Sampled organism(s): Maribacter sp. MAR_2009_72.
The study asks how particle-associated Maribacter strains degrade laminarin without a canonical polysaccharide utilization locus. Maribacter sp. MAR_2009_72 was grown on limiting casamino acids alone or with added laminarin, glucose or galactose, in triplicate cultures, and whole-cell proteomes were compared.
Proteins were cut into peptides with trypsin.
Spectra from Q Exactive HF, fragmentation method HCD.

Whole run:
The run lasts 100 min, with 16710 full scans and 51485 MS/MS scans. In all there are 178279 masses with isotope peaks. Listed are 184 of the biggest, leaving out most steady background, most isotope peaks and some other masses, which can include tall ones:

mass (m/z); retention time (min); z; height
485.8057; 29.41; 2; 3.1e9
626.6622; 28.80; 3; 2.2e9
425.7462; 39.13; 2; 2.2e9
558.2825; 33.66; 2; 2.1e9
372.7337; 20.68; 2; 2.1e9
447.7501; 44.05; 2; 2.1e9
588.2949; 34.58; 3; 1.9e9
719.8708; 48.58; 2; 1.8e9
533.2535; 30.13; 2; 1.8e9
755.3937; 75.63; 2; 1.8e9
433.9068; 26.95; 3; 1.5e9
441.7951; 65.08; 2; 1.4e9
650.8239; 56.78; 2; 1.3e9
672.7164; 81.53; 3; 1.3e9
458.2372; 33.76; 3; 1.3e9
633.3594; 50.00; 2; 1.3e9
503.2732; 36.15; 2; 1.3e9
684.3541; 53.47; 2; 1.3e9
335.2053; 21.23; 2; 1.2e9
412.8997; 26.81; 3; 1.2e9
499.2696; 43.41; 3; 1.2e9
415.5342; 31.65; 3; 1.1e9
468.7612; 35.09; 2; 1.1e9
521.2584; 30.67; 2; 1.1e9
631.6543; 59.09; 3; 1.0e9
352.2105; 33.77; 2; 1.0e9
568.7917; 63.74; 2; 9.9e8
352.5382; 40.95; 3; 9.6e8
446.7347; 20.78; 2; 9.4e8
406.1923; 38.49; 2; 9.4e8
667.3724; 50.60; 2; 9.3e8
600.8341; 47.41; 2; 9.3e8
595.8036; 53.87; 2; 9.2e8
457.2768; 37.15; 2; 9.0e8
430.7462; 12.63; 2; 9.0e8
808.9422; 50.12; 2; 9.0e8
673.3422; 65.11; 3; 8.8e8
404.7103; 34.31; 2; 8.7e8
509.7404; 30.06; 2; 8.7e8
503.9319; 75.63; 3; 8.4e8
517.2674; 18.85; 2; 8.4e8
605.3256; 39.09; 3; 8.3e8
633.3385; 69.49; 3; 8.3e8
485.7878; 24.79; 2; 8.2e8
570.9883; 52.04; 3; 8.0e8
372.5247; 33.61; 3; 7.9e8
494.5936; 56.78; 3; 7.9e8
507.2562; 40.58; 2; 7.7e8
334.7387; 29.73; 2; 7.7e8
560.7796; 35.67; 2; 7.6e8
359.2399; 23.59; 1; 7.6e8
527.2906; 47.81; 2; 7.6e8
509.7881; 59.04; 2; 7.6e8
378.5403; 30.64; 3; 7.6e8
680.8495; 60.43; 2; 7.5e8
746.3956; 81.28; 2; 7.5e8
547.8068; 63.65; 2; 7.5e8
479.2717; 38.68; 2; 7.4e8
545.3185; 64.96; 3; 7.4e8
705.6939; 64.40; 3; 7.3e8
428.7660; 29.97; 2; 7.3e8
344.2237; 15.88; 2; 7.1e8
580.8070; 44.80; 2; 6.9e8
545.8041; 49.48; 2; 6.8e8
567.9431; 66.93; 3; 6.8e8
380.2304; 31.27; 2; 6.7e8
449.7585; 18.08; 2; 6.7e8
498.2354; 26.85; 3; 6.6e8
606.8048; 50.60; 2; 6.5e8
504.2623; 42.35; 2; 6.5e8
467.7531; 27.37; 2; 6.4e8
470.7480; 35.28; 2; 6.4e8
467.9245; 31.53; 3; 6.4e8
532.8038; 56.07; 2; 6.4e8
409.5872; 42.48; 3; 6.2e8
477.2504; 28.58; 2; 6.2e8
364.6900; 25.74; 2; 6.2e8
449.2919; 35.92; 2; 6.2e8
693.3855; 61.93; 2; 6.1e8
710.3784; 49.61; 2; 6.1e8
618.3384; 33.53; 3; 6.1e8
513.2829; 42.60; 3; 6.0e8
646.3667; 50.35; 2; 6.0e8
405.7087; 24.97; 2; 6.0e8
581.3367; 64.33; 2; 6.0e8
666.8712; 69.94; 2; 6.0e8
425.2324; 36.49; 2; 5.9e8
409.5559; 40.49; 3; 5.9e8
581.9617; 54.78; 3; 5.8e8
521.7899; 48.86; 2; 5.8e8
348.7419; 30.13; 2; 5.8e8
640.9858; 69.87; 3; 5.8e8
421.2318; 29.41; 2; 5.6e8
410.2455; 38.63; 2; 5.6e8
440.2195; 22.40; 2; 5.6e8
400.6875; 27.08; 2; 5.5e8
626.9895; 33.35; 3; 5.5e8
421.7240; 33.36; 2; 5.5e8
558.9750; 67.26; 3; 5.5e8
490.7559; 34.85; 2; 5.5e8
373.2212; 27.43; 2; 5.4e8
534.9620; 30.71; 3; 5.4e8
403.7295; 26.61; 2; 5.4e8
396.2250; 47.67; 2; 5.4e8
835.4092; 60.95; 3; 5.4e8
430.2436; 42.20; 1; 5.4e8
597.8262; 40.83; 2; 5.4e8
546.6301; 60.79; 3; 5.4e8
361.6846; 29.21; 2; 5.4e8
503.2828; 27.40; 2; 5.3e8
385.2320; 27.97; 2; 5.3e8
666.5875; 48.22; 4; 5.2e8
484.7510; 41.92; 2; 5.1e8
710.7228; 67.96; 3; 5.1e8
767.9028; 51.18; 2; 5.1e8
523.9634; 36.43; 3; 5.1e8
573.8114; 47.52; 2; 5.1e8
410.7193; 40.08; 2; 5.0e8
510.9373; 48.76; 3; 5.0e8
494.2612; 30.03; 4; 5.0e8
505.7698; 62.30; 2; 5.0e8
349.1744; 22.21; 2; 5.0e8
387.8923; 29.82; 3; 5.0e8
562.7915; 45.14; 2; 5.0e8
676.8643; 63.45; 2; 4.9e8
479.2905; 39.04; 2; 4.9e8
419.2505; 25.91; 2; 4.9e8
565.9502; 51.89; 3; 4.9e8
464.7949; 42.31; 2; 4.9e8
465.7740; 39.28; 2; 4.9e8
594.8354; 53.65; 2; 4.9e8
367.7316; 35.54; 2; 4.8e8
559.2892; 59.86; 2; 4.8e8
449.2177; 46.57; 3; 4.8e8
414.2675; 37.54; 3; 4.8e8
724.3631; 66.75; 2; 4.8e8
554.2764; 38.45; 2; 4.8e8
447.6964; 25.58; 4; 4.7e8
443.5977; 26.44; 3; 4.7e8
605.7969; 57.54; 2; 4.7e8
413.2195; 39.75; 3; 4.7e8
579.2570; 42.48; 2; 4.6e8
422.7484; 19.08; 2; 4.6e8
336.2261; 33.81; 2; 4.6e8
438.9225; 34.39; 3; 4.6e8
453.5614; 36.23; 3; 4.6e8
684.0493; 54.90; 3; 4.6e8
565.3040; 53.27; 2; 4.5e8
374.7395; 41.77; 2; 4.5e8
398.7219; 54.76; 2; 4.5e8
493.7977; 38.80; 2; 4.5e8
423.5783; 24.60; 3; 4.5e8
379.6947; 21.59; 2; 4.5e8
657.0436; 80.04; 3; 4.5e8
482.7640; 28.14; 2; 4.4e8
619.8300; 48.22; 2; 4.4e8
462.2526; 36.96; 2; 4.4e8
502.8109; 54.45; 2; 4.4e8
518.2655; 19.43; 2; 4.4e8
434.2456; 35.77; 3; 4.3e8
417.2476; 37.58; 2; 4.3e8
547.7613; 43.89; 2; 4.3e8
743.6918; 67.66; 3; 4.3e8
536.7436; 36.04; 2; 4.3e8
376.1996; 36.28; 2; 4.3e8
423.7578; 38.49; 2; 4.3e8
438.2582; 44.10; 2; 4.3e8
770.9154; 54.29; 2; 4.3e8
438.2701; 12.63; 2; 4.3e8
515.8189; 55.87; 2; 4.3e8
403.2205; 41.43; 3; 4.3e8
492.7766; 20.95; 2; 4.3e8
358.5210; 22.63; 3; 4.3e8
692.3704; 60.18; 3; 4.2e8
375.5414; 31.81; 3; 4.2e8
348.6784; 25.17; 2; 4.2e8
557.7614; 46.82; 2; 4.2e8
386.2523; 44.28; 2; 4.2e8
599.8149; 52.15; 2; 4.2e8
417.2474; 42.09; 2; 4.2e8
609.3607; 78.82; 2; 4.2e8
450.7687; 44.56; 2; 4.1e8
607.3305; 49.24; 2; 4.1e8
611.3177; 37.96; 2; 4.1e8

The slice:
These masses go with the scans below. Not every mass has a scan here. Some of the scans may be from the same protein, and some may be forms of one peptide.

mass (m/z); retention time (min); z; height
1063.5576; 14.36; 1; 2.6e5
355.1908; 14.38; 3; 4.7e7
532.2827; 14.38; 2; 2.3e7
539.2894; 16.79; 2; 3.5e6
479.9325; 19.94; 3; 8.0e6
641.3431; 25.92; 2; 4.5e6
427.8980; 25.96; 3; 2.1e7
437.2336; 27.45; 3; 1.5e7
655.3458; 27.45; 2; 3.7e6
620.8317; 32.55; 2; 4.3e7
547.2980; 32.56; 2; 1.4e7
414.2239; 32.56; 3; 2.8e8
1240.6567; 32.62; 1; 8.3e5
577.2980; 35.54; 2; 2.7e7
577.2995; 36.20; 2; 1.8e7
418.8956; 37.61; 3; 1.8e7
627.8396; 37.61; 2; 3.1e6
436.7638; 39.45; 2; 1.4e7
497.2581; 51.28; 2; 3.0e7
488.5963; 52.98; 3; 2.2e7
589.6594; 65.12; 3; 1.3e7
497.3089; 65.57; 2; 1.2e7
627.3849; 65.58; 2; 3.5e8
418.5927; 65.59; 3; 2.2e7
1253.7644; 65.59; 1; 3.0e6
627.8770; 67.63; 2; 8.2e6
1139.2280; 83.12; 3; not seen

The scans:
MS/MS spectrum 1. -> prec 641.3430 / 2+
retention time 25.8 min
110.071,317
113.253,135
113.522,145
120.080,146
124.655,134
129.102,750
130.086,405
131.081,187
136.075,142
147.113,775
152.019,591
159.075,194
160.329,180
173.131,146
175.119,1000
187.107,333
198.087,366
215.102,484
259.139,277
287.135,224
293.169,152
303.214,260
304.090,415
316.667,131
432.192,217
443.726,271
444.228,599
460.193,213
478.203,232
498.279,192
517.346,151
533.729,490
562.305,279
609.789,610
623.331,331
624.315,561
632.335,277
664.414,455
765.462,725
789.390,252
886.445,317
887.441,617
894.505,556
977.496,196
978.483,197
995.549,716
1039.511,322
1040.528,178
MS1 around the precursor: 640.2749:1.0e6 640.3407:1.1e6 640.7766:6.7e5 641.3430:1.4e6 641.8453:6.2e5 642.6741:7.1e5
Best candidate: GTGATETFTIRK (prob. 0.99)
Fragment matches: imm. F = 120.08, y1-H2O = 129.10, y1-NH3 = 130.09, a2 = 131.08, y1 = 147.11, b2 = 159.08, b3-H2O = 198.09, a4 = 259.14, b4 = 287.14, y2 = 303.21, y8++ = 498.28, y4 = 517.35, y10++ = 562.31, parent-H2O++ = 632.34, y5 = 664.41, y6 = 765.46, y7 = 894.51, y8 = 995.55

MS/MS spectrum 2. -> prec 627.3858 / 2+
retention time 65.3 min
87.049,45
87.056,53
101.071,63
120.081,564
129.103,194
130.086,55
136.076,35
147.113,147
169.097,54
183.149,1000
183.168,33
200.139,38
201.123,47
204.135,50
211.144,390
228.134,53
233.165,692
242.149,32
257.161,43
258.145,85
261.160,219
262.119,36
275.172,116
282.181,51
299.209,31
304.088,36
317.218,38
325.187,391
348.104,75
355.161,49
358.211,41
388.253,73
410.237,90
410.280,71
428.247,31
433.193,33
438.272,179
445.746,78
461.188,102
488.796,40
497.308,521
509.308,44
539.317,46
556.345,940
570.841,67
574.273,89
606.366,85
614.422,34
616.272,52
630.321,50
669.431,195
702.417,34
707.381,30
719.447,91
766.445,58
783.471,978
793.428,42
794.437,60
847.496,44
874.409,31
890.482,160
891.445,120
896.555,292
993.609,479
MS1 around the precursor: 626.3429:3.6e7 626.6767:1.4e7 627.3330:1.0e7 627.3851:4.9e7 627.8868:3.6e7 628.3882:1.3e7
Best candidate: IFPINLPALQK (prob. 0.99)
Fragment matches: imm. N = 87.06, imm. Q = 101.07, imm. F = 120.08, y1-H2O = 129.10, y1-NH3 = 130.09, y1 = 147.11, int. PA = 169.10, int. PI-CO = 183.15, int. IN-CO = 200.14, int. PI = 211.14, int. IN = 228.13, a2 = 233.17, int. LQ = 242.15, y2-H2O = 257.16, y2-NH3 = 258.15, b2 = 261.16, y2 = 275.17, int. LPA = 282.18, int. PIN = 325.19, b3 = 358.21, y3 = 388.25, int. PALQ = 410.24, int. PINL = 438.27, y9-NH3++ = 488.80, y9++ = 497.31, y5-NH3 = 539.32, y5 = 556.35, y10++ = 570.84, y6 = 669.43, y7-NH3 = 766.45, y7 = 783.47, y8 = 896.56, y9 = 993.61

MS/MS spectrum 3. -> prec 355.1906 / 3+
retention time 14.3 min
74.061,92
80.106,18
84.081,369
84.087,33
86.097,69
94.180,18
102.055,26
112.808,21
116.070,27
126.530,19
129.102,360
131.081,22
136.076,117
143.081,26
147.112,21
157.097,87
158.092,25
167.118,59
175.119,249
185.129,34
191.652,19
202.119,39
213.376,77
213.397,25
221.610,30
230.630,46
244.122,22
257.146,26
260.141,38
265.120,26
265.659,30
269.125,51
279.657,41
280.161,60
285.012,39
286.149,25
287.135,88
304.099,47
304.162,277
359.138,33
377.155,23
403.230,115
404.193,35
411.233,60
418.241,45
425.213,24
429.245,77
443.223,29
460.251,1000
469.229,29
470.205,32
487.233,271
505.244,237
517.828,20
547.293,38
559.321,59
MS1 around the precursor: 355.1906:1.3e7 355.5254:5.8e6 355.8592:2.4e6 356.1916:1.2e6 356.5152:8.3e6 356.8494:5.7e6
Best candidate: KMSGTVGVER (prob. 0.99)
Fragment matches: imm. T = 74.06, imm. K-NH3 = 84.08, imm. E = 102.06, int. VG-CO = 129.10, int. VG = 157.10, y1-NH3 = 158.09, y1 = 175.12, y3++ = 202.12, y4++ = 230.63, b5-H2O++ = 244.12, b2 = 260.14, y5++ = 280.16, y2-H2O = 286.15, y2-NH3 = 287.14, y2 = 304.16, y3 = 403.23, b4 = 404.19, y4-NH3 = 443.22, y4 = 460.25, b5-H2O = 487.23, b5 = 505.24, y5 = 559.32

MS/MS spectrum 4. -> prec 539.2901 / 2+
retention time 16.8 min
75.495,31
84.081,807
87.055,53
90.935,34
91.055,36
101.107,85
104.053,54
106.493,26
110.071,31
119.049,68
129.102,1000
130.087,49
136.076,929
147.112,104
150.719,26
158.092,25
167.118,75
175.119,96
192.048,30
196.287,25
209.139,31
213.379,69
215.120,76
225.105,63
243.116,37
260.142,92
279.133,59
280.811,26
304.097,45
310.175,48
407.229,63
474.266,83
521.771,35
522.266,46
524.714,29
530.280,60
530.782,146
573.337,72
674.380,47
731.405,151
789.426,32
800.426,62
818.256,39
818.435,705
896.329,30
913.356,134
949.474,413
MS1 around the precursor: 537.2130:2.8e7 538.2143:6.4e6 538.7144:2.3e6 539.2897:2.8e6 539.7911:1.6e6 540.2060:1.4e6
Relative to scan 3, the neutral mass is about 14.02 Da heavier. The peaks in common include that scan's b2 and y1. Shifted by that mass: scan 3's y4 to 474.27, y5 to 573.34.
Best candidate: KMSGTVGVE(+14.02)R (prob. 0.85)
Fragment matches: imm. K-NH3 = 84.08, a1 = 101.11, imm. M = 104.05, y1-NH3 = 158.09, y1 = 175.12, b2-NH3 = 243.12, b2 = 260.14, y4 = 474.27, parent-H2O++ = 530.28, y5 = 573.34, y6 = 674.38, y7 = 731.41, y8-H2O = 800.43, y8 = 818.44, y9 = 949.47

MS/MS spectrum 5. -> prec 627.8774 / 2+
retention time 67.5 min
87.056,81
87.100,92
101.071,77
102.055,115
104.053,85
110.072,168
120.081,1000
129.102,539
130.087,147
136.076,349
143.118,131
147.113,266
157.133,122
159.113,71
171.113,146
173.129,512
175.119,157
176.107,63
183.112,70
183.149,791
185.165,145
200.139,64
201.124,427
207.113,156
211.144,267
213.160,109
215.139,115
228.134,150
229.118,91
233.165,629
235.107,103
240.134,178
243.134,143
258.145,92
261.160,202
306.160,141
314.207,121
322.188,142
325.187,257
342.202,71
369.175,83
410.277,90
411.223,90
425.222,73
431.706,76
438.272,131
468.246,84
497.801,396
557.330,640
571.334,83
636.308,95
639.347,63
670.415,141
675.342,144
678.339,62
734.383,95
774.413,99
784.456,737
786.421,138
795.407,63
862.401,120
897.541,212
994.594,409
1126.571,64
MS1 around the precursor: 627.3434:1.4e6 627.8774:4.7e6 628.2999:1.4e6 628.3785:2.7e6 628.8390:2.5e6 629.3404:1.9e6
Against scan 2, the neutral mass is about 0.98 Da heavier. The peaks in common include scan 2's b2 and y1. Shifted by that mass: that scan's y5 to 557.33, y6 to 670.42, y7 to 784.46, y8 to 897.54, y9 to 994.59.
Best candidate: IFPINLPALQ(+0.98)K (prob. 0.95)
Fragment matches: imm. N = 87.06, imm. F = 120.08, y1-H2O = 129.10, y1-NH3 = 130.09, y1 = 147.11, a2 = 233.17, y2-H2O = 258.15, b2 = 261.16, int. PIN = 325.19, int. PALQ(+0.98) = 411.22, int. PINL = 438.27, y9++ = 497.80, y5 = 557.33, y10++ = 571.33, y6 = 670.42, y7 = 784.46, y8 = 897.54, y9 = 994.59

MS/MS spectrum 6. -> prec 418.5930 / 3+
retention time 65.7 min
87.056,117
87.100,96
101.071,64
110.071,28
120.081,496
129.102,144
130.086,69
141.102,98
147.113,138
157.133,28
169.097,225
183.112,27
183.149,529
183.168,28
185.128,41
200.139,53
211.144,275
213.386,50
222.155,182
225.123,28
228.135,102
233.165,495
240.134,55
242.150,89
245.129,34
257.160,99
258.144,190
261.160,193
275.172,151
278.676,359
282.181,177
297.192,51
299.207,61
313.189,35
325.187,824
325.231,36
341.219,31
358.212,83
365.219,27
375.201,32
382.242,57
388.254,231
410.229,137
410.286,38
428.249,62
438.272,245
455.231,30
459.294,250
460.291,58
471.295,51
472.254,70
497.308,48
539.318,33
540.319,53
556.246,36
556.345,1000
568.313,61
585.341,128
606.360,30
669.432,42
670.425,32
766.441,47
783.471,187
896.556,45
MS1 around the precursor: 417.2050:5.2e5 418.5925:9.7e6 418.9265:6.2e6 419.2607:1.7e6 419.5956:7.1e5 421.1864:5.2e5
The same neutral mass as scan 2, at another charge and at about the same time. Shared peaks include scan 2's y1, y2, y3, y5, y6, y7, y8 and y9++.
Best candidate: IFPINLPALQK (prob. 0.99)
Fragment matches: imm. N = 87.06, imm. Q = 101.07, imm. F = 120.08, y1-H2O = 129.10, y1-NH3 = 130.09, int. PA-CO = 141.10, y1 = 147.11, int. AL-CO = 157.13, int. PA = 169.10, int. PI-CO = 183.15, int. AL = 185.13, int. IN-CO = 200.14, int. PI = 211.14, int. IN = 228.14, a2 = 233.17, int. LQ = 242.15, int. FP = 245.13, y2-H2O = 257.16, y2-NH3 = 258.14, b2 = 261.16, y2 = 275.17, y5++ = 278.68, int. LPA = 282.18, int. ALQ = 313.19, int. PIN = 325.19, int. INL = 341.22, b3 = 358.21, y3 = 388.25, int. PINL = 438.27, y4 = 459.29, b4 = 471.30, int. FPIN = 472.25, y9++ = 497.31, y5-NH3 = 539.32, y5 = 556.35, b5-NH3 = 568.31, b5 = 585.34, int. PINLPA = 606.36, y6 = 669.43, y7-NH3 = 766.44, y7 = 783.47, y8 = 896.56

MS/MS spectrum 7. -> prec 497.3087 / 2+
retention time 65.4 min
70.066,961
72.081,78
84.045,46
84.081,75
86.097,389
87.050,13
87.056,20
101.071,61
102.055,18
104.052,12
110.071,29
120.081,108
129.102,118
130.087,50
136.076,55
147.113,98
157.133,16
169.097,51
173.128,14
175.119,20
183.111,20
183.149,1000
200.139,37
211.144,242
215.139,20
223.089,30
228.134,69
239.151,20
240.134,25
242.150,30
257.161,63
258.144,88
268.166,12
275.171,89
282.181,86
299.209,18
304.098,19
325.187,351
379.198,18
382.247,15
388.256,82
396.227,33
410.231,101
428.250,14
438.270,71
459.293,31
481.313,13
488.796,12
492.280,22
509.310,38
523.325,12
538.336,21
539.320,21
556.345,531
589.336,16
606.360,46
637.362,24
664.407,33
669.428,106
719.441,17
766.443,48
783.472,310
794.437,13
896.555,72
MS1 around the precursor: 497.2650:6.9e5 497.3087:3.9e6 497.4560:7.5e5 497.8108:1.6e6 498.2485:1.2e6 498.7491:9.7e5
Relative to scan 2, the neutral mass is about 260.15 Da lighter. The two peak together, so the shorter may have broken off the longer in the ion source. The peaks in common include that scan's y1, y2, y3, y5, y6, y7 and y8.
Best candidate: PINLPALQK (prob. 0.99)
Fragment matches: imm. P = 70.07, imm. Q-NH3 = 84.05, imm. K-NH3 = 84.08, imm. L/I = 86.10, imm. N = 87.06, imm. Q = 101.07, y1-H2O = 129.10, y1-NH3 = 130.09, y1 = 147.11, int. PA = 169.10, a2 = 183.15, int. IN-CO = 200.14, b2 = 211.14, int. IN = 228.13, int. LQ = 242.15, y2-H2O = 257.16, y2-NH3 = 258.14, y2 = 275.17, int. LPA = 282.18, b3 = 325.19, y3 = 388.26, int. NLPA = 396.23, b4 = 438.27, y4 = 459.29, parent-NH3++ = 488.80, y5-NH3 = 539.32, y5 = 556.35, b6-NH3 = 589.34, b6 = 606.36, y6 = 669.43, b7 = 719.44, y7-NH3 = 766.44, y7 = 783.47, y8 = 896.56

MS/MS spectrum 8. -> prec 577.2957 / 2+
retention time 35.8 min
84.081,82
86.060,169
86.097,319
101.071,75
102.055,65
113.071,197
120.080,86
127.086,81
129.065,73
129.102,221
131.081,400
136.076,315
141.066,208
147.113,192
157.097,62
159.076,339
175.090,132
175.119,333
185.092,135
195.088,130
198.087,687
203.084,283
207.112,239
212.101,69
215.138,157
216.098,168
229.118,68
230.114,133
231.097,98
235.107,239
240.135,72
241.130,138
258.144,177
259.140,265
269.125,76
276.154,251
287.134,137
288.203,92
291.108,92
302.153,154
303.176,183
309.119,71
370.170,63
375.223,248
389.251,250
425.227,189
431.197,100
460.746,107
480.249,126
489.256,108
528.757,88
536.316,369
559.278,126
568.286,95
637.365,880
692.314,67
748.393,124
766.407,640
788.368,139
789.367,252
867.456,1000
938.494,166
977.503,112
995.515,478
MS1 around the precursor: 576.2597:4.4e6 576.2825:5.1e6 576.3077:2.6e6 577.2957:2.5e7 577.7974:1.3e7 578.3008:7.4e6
Relative to scan 1, this peptide measures about 128.09 Da lighter. Recurring here: that scan's b2 and b4. Moved by the same mass: that scan's y2 to 175.12 (y1 here), y4 to 389.25 (y3 here), y5 to 536.32 (y4 here), y6 to 637.37 (y5 here), y7 to 766.41 (y6 here).
Best candidate: GTGATETFTIR (prob. 0.99)
Fragment matches: imm. L/I = 86.10, int. GA-CO = 101.07, imm. E = 102.06, imm. F = 120.08, int. GA = 129.07, a2 = 131.08, b2-H2O = 141.07, b2 = 159.08, y1 = 175.12, b3-H2O = 198.09, int. TGA-H2O = 212.10, int. TI = 215.14, b3 = 216.10, int. TGA = 230.11, int. TE = 231.10, a4 = 259.14, b4-H2O = 269.13, b4 = 287.13, y2 = 288.20, b5-H2O = 370.17, y3 = 389.25, y7-H2O++ = 425.23, y8-H2O++ = 460.75, y9-H2O++ = 489.26, y4 = 536.32, parent-H2O++ = 568.29, y5 = 637.37, y6-H2O = 748.39, y6 = 766.41, y7 = 867.46, y8 = 938.49, y9-H2O = 977.50, y9 = 995.52

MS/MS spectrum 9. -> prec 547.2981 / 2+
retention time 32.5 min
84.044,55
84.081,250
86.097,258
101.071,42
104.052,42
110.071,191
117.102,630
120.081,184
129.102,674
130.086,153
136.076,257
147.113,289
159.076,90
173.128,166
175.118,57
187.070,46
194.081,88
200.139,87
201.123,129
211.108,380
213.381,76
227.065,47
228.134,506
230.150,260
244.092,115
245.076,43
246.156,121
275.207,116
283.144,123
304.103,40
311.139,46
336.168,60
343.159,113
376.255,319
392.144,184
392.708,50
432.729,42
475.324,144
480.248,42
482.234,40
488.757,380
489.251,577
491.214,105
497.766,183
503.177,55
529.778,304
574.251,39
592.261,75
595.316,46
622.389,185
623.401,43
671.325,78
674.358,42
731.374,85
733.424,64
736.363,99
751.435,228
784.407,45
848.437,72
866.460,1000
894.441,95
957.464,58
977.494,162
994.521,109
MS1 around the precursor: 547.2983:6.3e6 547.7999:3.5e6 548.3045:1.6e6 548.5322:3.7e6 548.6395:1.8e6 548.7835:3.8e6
Best candidate: VQDEFVTKK (prob. 0.99)
Fragment matches: imm. E-H2O = 84.04, imm. K-NH3 = 84.08, imm. Q = 101.07, imm. F = 120.08, y1-H2O = 129.10, y1-NH3 = 130.09, y1 = 147.11, int. VT-CO = 173.13, a2 = 200.14, int. VT = 201.12, b2-NH3 = 211.11, int. DE-H2O = 227.07, b2 = 228.13, int. TK = 230.15, int. QD = 244.09, int. DE = 245.08, y2 = 275.21, b3 = 343.16, y3 = 376.26, int. DEF = 392.14, y4 = 475.32, y8-H2O++ = 488.76, y8-NH3++ = 489.25, int. DEFV = 491.21, y8++ = 497.77, y5 = 622.39, y6-H2O = 733.42, y6 = 751.44, y7 = 866.46, y8-NH3 = 977.49, y8 = 994.52

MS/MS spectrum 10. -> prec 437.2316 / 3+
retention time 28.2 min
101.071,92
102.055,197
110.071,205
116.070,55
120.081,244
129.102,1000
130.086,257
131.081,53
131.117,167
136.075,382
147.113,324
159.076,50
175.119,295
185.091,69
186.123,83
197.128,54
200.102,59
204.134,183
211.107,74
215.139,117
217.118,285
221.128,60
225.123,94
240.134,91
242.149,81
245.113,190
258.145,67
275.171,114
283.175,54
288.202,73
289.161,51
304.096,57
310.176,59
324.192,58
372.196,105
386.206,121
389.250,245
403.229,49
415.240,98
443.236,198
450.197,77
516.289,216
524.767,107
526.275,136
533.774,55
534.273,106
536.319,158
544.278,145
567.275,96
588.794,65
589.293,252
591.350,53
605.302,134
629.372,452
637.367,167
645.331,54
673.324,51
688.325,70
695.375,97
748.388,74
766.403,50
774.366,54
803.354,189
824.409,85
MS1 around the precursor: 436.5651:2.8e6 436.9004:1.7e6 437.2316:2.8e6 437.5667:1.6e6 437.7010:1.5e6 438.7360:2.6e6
Compared with scan 8, the neutral mass is about 156.10 Da heavier. Shared peaks include that scan's y1, y2, y3, y4, y5 and y6. Moved by the same mass: scan 8's b3 to 372.20 (b4 here), b4 to 443.24 (b5 here).
Best candidate: RGTGATETFTIR (prob. 0.99)
Fragment matches: imm. E = 102.06, imm. F = 120.08, y1 = 175.12, y3-H2O++ = 186.12, y2 = 288.20, y5-H2O++ = 310.18, b4 = 372.20, y3 = 389.25, a5 = 415.24, b5 = 443.24, a6 = 516.29, b6-H2O = 526.28, y4 = 536.32, b6 = 544.28, y5 = 637.37, a7 = 645.33, b7 = 673.32, y6-H2O = 748.39, y6 = 766.40, b8 = 774.37

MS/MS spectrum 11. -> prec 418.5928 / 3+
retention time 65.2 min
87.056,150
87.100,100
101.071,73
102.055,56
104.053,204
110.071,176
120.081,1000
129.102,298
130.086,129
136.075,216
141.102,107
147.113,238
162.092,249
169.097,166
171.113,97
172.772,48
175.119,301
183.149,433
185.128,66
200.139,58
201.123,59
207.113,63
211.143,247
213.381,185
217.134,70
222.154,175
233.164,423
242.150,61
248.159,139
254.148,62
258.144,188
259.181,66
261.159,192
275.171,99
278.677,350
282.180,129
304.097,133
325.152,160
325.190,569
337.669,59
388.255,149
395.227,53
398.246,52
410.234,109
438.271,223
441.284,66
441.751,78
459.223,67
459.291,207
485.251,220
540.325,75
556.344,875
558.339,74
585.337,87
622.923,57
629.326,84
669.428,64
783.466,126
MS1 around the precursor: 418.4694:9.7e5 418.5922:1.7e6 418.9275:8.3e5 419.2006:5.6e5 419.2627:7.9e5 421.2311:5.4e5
Same neutral mass as scan 2, in a different charge state and at about the same time. The peaks in common include scan 2's b2, y1, y2, y3, y5, y6 and y7.
Best candidate: IFPINLPALQK (prob. 0.99)
Fragment matches: imm. N = 87.06, imm. Q = 101.07, imm. F = 120.08, y1-H2O = 129.10, y1-NH3 = 130.09, int. PA-CO = 141.10, y1 = 147.11, int. PA = 169.10, int. PI-CO = 183.15, int. AL = 185.13, int. PI = 211.14, a2 = 233.16, int. LQ = 242.15, y2-NH3 = 258.14, b2 = 261.16, y2 = 275.17, y5++ = 278.68, int. LPA = 282.18, y3 = 388.26, int. PINL = 438.27, y4-H2O = 441.28, y4 = 459.29, y5 = 556.34, b5 = 585.34, y6 = 669.43, y7 = 783.47

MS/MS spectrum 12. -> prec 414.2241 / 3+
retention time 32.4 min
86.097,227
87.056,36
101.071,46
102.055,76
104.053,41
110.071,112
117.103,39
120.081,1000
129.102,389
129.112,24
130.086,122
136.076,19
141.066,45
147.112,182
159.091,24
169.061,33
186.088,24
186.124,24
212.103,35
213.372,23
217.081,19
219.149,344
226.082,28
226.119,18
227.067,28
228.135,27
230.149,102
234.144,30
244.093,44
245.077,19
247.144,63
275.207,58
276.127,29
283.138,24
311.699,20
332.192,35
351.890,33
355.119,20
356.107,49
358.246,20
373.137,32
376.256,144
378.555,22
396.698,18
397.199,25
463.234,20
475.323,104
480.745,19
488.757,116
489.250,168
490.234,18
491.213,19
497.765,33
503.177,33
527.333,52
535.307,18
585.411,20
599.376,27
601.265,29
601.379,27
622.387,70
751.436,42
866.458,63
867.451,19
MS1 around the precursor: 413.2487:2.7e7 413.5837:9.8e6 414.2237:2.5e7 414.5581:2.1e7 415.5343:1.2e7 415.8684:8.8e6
Compared with scan 9, this peptide measures about 147.07 Da heavier. The two peak together, so the shorter may have broken off the longer in the ion source. Shared peaks include that scan's y1, y2, y3, y4, y5, y6, y7 and y8++. Shifted by that mass: scan 9's b3 to 490.23 (b4 here).
Best candidate: FVQDEFVTKK (prob. 0.99)
Fragment matches: imm. Q = 101.07, imm. E = 102.06, imm. F = 120.08, y1-H2O = 129.10, y1-NH3 = 130.09, y1 = 147.11, int. DE-CO = 217.08, a2 = 219.15, int. DE-H2O = 227.07, int. VQ = 228.14, int. TK = 230.15, int. QD = 244.09, int. DE = 245.08, b2 = 247.14, y2 = 275.21, y5++ = 311.70, y3-H2O = 358.25, int. QDE = 373.14, y3 = 376.26, y4 = 475.32, y8-H2O++ = 488.76, y8-NH3++ = 489.25, b4 = 490.23, int. DEFV = 491.21, y8++ = 497.77, b5-H2O = 601.27, y5 = 622.39, y6 = 751.44, y7 = 866.46

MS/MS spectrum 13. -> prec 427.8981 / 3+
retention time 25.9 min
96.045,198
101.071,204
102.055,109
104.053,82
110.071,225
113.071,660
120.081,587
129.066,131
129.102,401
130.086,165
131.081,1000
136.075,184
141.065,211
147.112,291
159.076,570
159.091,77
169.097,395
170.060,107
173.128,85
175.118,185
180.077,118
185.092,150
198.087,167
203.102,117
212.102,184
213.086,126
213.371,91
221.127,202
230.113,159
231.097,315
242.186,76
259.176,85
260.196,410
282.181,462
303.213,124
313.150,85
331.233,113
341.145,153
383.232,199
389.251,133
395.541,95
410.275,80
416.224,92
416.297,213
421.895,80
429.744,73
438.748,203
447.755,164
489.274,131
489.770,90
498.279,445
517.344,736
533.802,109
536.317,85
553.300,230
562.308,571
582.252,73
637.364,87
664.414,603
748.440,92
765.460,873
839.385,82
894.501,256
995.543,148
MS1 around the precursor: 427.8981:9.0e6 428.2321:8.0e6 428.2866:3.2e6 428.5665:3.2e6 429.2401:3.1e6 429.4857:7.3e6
Same neutral mass as scan 1, in a different charge state and at about the same time. Recurring here: scan 1's y2, y4, y5, y6, y7, y8, y8++ and y10++.
Best candidate: GTGATETFTIRK (prob. 0.99)
Fragment matches: int. GA-CO = 101.07, imm. E = 102.06, imm. F = 120.08, int. GA = 129.07, y1-H2O = 129.10, y1-NH3 = 130.09, a2 = 131.08, b2-H2O = 141.07, y1 = 147.11, b2 = 159.08, b3-H2O = 198.09, int. TE-CO = 203.10, int. TGA-H2O = 212.10, int. TE-H2O = 213.09, int. TGA = 230.11, int. TE = 231.10, y4++ = 259.18, y2 = 303.21, y6++ = 383.23, y3 = 416.30, parent-H2O+++ = 421.90, y7-H2O++ = 438.75, y7++ = 447.76, y8-H2O++ = 489.27, y8-NH3++ = 489.77, y8++ = 498.28, y4 = 517.34, y9++ = 533.80, y10-H2O++ = 553.30, y10++ = 562.31, y5 = 664.41, y6-NH3 = 748.44, y6 = 765.46, y7 = 894.50, y8 = 995.54

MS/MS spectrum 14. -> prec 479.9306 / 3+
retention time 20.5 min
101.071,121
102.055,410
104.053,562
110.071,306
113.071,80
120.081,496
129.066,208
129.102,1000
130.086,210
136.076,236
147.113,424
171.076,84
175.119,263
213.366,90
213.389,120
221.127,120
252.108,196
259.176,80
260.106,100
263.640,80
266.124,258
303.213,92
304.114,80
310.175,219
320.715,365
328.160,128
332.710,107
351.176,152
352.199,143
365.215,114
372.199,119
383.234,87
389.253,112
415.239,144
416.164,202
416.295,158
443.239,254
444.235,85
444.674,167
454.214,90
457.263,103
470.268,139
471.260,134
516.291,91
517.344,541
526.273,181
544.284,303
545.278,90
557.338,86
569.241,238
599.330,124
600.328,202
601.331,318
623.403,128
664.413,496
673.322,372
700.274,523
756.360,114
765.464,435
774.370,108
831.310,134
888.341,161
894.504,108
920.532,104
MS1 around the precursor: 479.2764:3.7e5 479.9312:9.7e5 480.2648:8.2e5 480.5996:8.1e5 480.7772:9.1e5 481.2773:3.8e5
Relative to scan 10, this peptide measures about 128.10 Da heavier. Shared peaks include that scan's b4, b5, b6, b7 and b8. Moved by the same mass: scan 10's y1 to 303.21 (y2 here), y2 to 416.30 (y3 here), y3 to 517.34 (y4 here), y4 to 664.41 (y5 here), y5 to 765.46 (y6 here).
Best candidate: RGTGATETFTIRK (prob. 0.99)
Fragment matches: imm. E = 102.06, imm. F = 120.08, y1-H2O = 129.10, y1-NH3 = 130.09, y1 = 147.11, y4++ = 259.18, b6-H2O++ = 263.64, y2 = 303.21, b7-H2O++ = 328.16, y5++ = 332.71, b4 = 372.20, y6++ = 383.23, a5 = 415.24, y3 = 416.30, b5 = 443.24, a6 = 516.29, y4 = 517.34, b6-H2O = 526.27, b6 = 544.28, y5 = 664.41, b7 = 673.32, b8-H2O = 756.36, y6 = 765.46, b8 = 774.37, y7 = 894.50

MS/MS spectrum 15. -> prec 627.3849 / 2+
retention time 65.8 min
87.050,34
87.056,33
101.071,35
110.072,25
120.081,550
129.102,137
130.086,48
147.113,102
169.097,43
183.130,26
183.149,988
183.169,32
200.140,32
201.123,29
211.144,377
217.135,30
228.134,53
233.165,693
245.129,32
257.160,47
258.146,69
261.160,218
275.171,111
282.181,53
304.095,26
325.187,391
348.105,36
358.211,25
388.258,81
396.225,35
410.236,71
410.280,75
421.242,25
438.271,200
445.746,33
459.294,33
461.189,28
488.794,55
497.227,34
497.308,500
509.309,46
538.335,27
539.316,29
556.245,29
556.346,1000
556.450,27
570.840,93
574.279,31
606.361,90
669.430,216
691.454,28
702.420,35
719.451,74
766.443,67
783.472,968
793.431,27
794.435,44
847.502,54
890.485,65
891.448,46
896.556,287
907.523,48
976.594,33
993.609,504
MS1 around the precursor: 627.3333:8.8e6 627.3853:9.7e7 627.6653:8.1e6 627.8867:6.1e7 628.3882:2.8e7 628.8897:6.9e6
The same neutral mass as scan 11, at another charge. The peaks in common include that scan's b2, y1, y2, y3, y4, y5, y6 and y7.
Best candidate: IFPINLPALQK (prob. 0.99)
Fragment matches: imm. N = 87.06, imm. Q = 101.07, imm. F = 120.08, y1-H2O = 129.10, y1-NH3 = 130.09, y1 = 147.11, int. PA = 169.10, int. PI-CO = 183.15, int. IN-CO = 200.14, int. PI = 211.14, int. FP-CO = 217.14, int. IN = 228.13, a2 = 233.17, int. FP = 245.13, y2-H2O = 257.16, y2-NH3 = 258.15, b2 = 261.16, y2 = 275.17, int. LPA = 282.18, int. PIN = 325.19, b3 = 358.21, y3 = 388.26, int. NLPA = 396.23, int. PALQ = 410.24, int. PINL = 438.27, y4 = 459.29, y9-NH3++ = 488.79, y9++ = 497.31, y5-NH3 = 539.32, y5 = 556.35, y10++ = 570.84, int. PINLPA = 606.36, y6 = 669.43, y7-NH3 = 766.44, y7 = 783.47, y8 = 896.56, y9 = 993.61

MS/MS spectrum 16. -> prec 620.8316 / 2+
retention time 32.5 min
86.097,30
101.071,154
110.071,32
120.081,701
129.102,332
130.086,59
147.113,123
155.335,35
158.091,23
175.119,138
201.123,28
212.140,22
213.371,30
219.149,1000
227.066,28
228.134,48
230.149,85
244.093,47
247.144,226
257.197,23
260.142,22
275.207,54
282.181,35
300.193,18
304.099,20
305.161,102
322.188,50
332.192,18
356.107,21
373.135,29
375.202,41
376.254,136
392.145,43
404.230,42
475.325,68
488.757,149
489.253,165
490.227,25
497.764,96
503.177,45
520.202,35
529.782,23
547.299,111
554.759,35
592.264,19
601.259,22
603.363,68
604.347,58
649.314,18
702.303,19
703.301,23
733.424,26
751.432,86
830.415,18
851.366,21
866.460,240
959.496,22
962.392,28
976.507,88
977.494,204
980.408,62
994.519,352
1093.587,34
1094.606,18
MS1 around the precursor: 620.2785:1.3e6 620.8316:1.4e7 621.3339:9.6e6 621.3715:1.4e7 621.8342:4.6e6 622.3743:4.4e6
The same neutral mass as scan 12, in a different charge state and at about the same time. Shared peaks include that scan's b4, y1, y2, y3, y4, y6, y7 and y8++.
Best candidate: FVQDEFVTKK (prob. 0.99)
Fragment matches: imm. Q = 101.07, imm. F = 120.08, y1-H2O = 129.10, y1-NH3 = 130.09, y1 = 147.11, int. VT = 201.12, int. TK-H2O = 212.14, a2 = 219.15, int. VQ = 228.13, int. TK = 230.15, int. QD = 244.09, b2 = 247.14, y2-H2O = 257.20, y2 = 275.21, int. QDE = 373.14, b3 = 375.20, y3 = 376.25, int. DEF = 392.15, y4 = 475.33, y8-H2O++ = 488.76, y8-NH3++ = 489.25, b4 = 490.23, y8++ = 497.76, int. QDEF = 520.20, y9++ = 547.30, b5-H2O = 601.26, y6-H2O = 733.42, y6 = 751.43, y7 = 866.46, y8-H2O = 976.51, y8-NH3 = 977.49, y8 = 994.52, y9 = 1093.59

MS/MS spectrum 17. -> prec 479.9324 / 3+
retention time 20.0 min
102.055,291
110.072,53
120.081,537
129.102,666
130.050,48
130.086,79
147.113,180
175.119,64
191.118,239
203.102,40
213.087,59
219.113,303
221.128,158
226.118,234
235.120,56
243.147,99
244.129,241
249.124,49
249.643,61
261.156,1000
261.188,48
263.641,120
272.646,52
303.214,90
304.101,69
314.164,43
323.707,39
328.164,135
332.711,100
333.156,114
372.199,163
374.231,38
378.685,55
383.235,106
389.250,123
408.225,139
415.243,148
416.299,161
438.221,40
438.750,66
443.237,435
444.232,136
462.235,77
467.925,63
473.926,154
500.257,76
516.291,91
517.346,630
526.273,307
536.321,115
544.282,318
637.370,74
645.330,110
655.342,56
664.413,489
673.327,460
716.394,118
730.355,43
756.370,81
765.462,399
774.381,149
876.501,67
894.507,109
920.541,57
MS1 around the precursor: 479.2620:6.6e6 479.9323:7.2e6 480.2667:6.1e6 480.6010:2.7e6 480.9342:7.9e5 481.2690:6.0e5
The same precursor as scan 14. Recurring here: scan 14's y2, y3, y4, y5, y5++, y6, y6++ and y7.
Best candidate: RGTGATETFTIRK (prob. 0.99)
Fragment matches: imm. E = 102.06, imm. F = 120.08, y1-H2O = 129.10, y1-NH3 = 130.09, y1 = 147.11, int. TF-CO = 221.13, int. TF = 249.12, b6-H2O++ = 263.64, b6++ = 272.65, y2 = 303.21, y5-H2O++ = 323.71, b7-H2O++ = 328.16, y5++ = 332.71, b4 = 372.20, y6-H2O++ = 374.23, b8-H2O++ = 378.69, y6++ = 383.24, a5 = 415.24, y3 = 416.30, y7-H2O++ = 438.75, b5 = 443.24, parent-H2O+++ = 473.93, a6 = 516.29, y4 = 517.35, b6-H2O = 526.27, b6 = 544.28, a7 = 645.33, y5 = 664.41, b7 = 673.33, b8-H2O = 756.37, y6 = 765.46, b8 = 774.38, y7-H2O = 876.50, y7 = 894.51

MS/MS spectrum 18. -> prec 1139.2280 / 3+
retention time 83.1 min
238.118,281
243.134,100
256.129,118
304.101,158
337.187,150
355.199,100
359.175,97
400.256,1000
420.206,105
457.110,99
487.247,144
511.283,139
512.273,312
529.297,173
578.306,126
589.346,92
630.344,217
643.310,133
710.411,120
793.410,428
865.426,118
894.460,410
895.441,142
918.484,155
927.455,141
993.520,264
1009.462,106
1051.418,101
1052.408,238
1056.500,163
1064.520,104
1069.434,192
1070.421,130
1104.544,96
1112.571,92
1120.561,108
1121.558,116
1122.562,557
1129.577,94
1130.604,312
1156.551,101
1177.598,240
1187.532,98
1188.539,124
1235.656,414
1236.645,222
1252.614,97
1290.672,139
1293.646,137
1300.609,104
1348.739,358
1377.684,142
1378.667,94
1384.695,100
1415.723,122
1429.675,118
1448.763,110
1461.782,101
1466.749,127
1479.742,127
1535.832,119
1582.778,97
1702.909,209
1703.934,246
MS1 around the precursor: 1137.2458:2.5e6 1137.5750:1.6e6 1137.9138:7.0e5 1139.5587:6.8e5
Best candidate: IMFNTEDSMPLSVDMPASVILEVTYTEPGVK isolated at M+2 (prob. 0.85)
Fragment matches: int. PAS-H2O = 238.12, int. LE = 243.13, int. PAS = 256.13, int. PASV = 355.20, y4 = 400.26, y5-H2O = 511.28, y5-NH3 = 512.27, y5 = 529.30, y6 = 630.34, int. PLSVDM = 643.31, y7 = 793.41, y8 = 894.46, y9 = 993.52, b9-H2O = 1051.42, b9-NH3 = 1052.41, b9 = 1069.43, y10-H2O = 1104.54, y10 = 1122.56, y11 = 1235.66, y12 = 1348.74, y16 = 1702.91

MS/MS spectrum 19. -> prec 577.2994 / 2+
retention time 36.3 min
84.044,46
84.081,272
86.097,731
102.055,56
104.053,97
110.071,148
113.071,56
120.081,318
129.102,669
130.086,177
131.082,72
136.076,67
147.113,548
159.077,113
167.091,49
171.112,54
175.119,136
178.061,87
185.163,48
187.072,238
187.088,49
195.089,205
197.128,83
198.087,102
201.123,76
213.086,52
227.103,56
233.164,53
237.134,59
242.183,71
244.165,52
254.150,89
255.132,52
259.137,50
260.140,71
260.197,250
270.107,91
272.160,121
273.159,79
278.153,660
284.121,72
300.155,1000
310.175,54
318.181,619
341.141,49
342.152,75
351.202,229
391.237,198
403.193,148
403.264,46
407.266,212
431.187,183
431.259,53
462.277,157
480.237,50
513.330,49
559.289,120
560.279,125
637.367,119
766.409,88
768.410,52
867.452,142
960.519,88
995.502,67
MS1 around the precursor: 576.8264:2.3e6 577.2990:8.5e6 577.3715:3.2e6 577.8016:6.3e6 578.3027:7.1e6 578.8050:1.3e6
The same precursor as scan 8. Recurring here: scan 8's b2, y1, y5, y6 and y7.
Best candidate: GTGATETFTIR (prob. 0.90)
Fragment matches: imm. E-H2O = 84.04, imm. L/I = 86.10, imm. E = 102.06, imm. F = 120.08, a2 = 131.08, b2 = 159.08, y1 = 175.12, b3-H2O = 198.09, y5 = 637.37, y6 = 766.41, y7 = 867.45

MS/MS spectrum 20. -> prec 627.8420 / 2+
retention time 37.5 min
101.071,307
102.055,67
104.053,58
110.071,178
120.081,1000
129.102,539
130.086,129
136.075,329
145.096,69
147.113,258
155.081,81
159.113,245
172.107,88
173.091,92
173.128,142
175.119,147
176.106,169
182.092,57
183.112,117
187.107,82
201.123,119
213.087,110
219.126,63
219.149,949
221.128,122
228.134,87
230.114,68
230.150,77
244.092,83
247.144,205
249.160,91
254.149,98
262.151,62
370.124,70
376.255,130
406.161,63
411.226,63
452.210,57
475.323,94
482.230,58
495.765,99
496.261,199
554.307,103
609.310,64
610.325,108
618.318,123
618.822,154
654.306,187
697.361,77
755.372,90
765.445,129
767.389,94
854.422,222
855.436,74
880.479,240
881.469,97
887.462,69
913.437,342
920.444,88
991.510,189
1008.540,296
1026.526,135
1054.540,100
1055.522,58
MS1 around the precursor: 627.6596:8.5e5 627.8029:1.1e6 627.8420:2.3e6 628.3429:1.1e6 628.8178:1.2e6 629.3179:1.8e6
Compared with scan 12, this peptide measures about 14.02 Da heavier. Recurring here: scan 12's b2, y1, y3 and y4. Shifted by that mass: scan 12's y6 to 765.45, y7 to 880.48.
Best candidate: FVQDE(+14.02)FVTKK (prob. 0.85)
Fragment matches: imm. Q = 101.07, imm. F = 120.08, y1-H2O = 129.10, y1-NH3 = 130.09, y1 = 147.11, a2 = 219.15, b2 = 247.14, y3 = 376.26, int. DE(+14.02)F = 406.16, y4 = 475.32, y8-H2O++ = 495.77, y8-NH3++ = 496.26, y9++ = 554.31, y6 = 765.45, y7 = 880.48, y8-NH3 = 991.51, y8 = 1008.54

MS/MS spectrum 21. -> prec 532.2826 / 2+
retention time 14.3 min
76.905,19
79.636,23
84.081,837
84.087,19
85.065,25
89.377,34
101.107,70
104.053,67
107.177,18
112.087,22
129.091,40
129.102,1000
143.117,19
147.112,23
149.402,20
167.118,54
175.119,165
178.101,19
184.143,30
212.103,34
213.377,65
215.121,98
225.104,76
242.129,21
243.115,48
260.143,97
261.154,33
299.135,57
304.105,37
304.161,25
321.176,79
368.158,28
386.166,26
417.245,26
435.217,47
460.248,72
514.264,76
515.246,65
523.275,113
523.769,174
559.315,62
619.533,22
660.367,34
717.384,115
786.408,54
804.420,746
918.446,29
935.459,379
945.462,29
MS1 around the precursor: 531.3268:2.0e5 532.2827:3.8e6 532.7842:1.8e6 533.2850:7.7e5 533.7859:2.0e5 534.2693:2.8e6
Same neutral mass as scan 3, in a different charge state and at about the same time. Shared peaks include scan 3's b2, y1, y2, y4 and y5.
Best candidate: KMSGTVGVER (prob. 0.99)
Fragment matches: imm. K-NH3 = 84.08, a1 = 101.11, imm. M = 104.05, imm. R-NH3 = 112.09, y1 = 175.12, b2-H2O = 242.13, b2-NH3 = 243.12, b2 = 260.14, y2 = 304.16, y4 = 460.25, parent-H2O++ = 523.28, parent-NH3++ = 523.77, y5 = 559.32, y6 = 660.37, y7 = 717.38, y8-H2O = 786.41, y8 = 804.42, y9-NH3 = 918.45, y9 = 935.46

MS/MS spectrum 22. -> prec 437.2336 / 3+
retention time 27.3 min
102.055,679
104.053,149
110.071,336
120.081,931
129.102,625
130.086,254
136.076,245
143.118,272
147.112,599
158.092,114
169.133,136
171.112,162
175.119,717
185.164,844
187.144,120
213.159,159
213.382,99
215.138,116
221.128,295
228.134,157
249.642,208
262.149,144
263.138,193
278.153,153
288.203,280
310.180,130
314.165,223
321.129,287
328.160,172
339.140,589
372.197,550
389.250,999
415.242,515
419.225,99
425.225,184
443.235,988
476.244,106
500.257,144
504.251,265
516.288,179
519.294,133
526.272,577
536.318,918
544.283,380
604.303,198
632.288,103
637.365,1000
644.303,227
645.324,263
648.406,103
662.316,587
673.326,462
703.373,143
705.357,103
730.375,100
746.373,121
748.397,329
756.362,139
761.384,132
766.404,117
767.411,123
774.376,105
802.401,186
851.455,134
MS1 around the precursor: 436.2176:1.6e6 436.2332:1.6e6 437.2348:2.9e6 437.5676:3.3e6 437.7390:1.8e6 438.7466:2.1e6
Same precursor as scan 10. The peaks in common include scan 10's b7, b8, y1, y2, y3, y4, y5 and y6.
Best candidate: RGTGATETFTIR (prob. 0.99)
Fragment matches: imm. E = 102.06, imm. F = 120.08, b3++ = 158.09, y1 = 175.12, int. TI-CO = 187.14, int. TI = 215.14, y2 = 288.20, y5-H2O++ = 310.18, b7-H2O++ = 328.16, b4 = 372.20, y3 = 389.25, a5 = 415.24, b5-H2O = 425.23, b5 = 443.24, a6 = 516.29, y4-NH3 = 519.29, b6-H2O = 526.27, y4 = 536.32, b6 = 544.28, y5 = 637.37, b7 = 673.33, a8 = 746.37, y6-H2O = 748.40, b8-H2O = 756.36, y6 = 766.40, b8 = 774.38

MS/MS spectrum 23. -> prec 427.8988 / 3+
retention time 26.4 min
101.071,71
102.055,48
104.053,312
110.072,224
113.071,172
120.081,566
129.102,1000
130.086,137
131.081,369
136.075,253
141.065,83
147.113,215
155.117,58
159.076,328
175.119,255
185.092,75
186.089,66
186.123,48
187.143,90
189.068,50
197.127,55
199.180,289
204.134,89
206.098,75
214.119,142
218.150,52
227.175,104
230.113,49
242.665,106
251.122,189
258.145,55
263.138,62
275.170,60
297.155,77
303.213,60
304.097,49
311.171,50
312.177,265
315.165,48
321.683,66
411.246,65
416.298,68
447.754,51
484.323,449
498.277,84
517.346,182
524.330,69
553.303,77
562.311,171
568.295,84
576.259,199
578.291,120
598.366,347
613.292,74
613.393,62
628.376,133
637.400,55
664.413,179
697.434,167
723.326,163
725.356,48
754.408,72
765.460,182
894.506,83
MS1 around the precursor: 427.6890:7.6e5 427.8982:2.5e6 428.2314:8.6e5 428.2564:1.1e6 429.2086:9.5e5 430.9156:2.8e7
Same precursor as scan 13. Shared peaks include scan 13's y3, y4, y5, y6, y7, y7++, y8++ and y10++.
Best candidate: GTGATETFTIRK (prob. 0.99)
Fragment matches: imm. E = 102.06, imm. F = 120.08, y1-H2O = 129.10, y1-NH3 = 130.09, a2 = 131.08, b2-H2O = 141.07, y1 = 147.11, b2 = 159.08, int. TGA = 230.11, y2 = 303.21, y3 = 416.30, y7++ = 447.75, y8++ = 498.28, y4 = 517.35, y10-H2O++ = 553.30, y10++ = 562.31, b11++ = 568.30, y5 = 664.41, y6 = 765.46, y7 = 894.51

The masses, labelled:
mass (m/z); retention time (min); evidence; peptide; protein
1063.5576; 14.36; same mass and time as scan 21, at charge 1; KMSGTVGVER; rplS
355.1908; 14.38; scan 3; KMSGTVGVER; rplS
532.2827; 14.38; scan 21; KMSGTVGVER; rplS
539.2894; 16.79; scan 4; KMSGTVGVE(+14.02)R; rplS
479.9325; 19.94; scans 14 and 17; RGTGATETFTIRK; rplS
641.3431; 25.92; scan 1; GTGATETFTIRK; rplS
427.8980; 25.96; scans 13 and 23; GTGATETFTIRK; rplS
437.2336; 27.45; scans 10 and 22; RGTGATETFTIR; rplS
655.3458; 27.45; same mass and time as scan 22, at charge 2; RGTGATETFTIR; rplS
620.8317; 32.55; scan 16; FVQDEFVTKK; a variant or close relative of rplS
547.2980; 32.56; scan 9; VQDEFVTKK; a variant or close relative of rplS
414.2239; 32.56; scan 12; FVQDEFVTKK; a variant or close relative of rplS
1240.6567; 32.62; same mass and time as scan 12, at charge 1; FVQDEFVTKK; a variant or close relative of rplS
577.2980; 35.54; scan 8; GTGATETFTIR; rplS
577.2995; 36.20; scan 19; GTGATETFTIR; rplS
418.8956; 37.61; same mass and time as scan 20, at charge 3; FVQDE(+14.02)FVTKK; a variant or close relative of rplS
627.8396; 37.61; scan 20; FVQDE(+14.02)FVTKK; a variant or close relative of rplS
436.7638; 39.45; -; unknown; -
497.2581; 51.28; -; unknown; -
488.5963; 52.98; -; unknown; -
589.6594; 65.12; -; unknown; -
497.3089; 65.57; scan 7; PINLPALQK; rplS
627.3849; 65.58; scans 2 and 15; IFPINLPALQK; rplS
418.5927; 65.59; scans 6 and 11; IFPINLPALQK; rplS
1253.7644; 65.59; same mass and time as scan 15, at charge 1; IFPINLPALQK; rplS
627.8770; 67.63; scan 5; IFPINLPALQ(+0.98)K; rplS
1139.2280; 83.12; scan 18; IMFNTEDSMPLSVDMPASVILEVTYTEPGVK isolated at M+2; -

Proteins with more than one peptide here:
- Scans 1, 2, 3, 4, 5, 6, 7, 8, 9, 10, 11, 12, 13, 14, 15, 16, 17, 19, 20, 21, 22 and 23: 9 peptides of Large ribosomal subunit protein bL19 (rplS, A0A223V973, Maribacter cobaltidurans) or of its close relatives.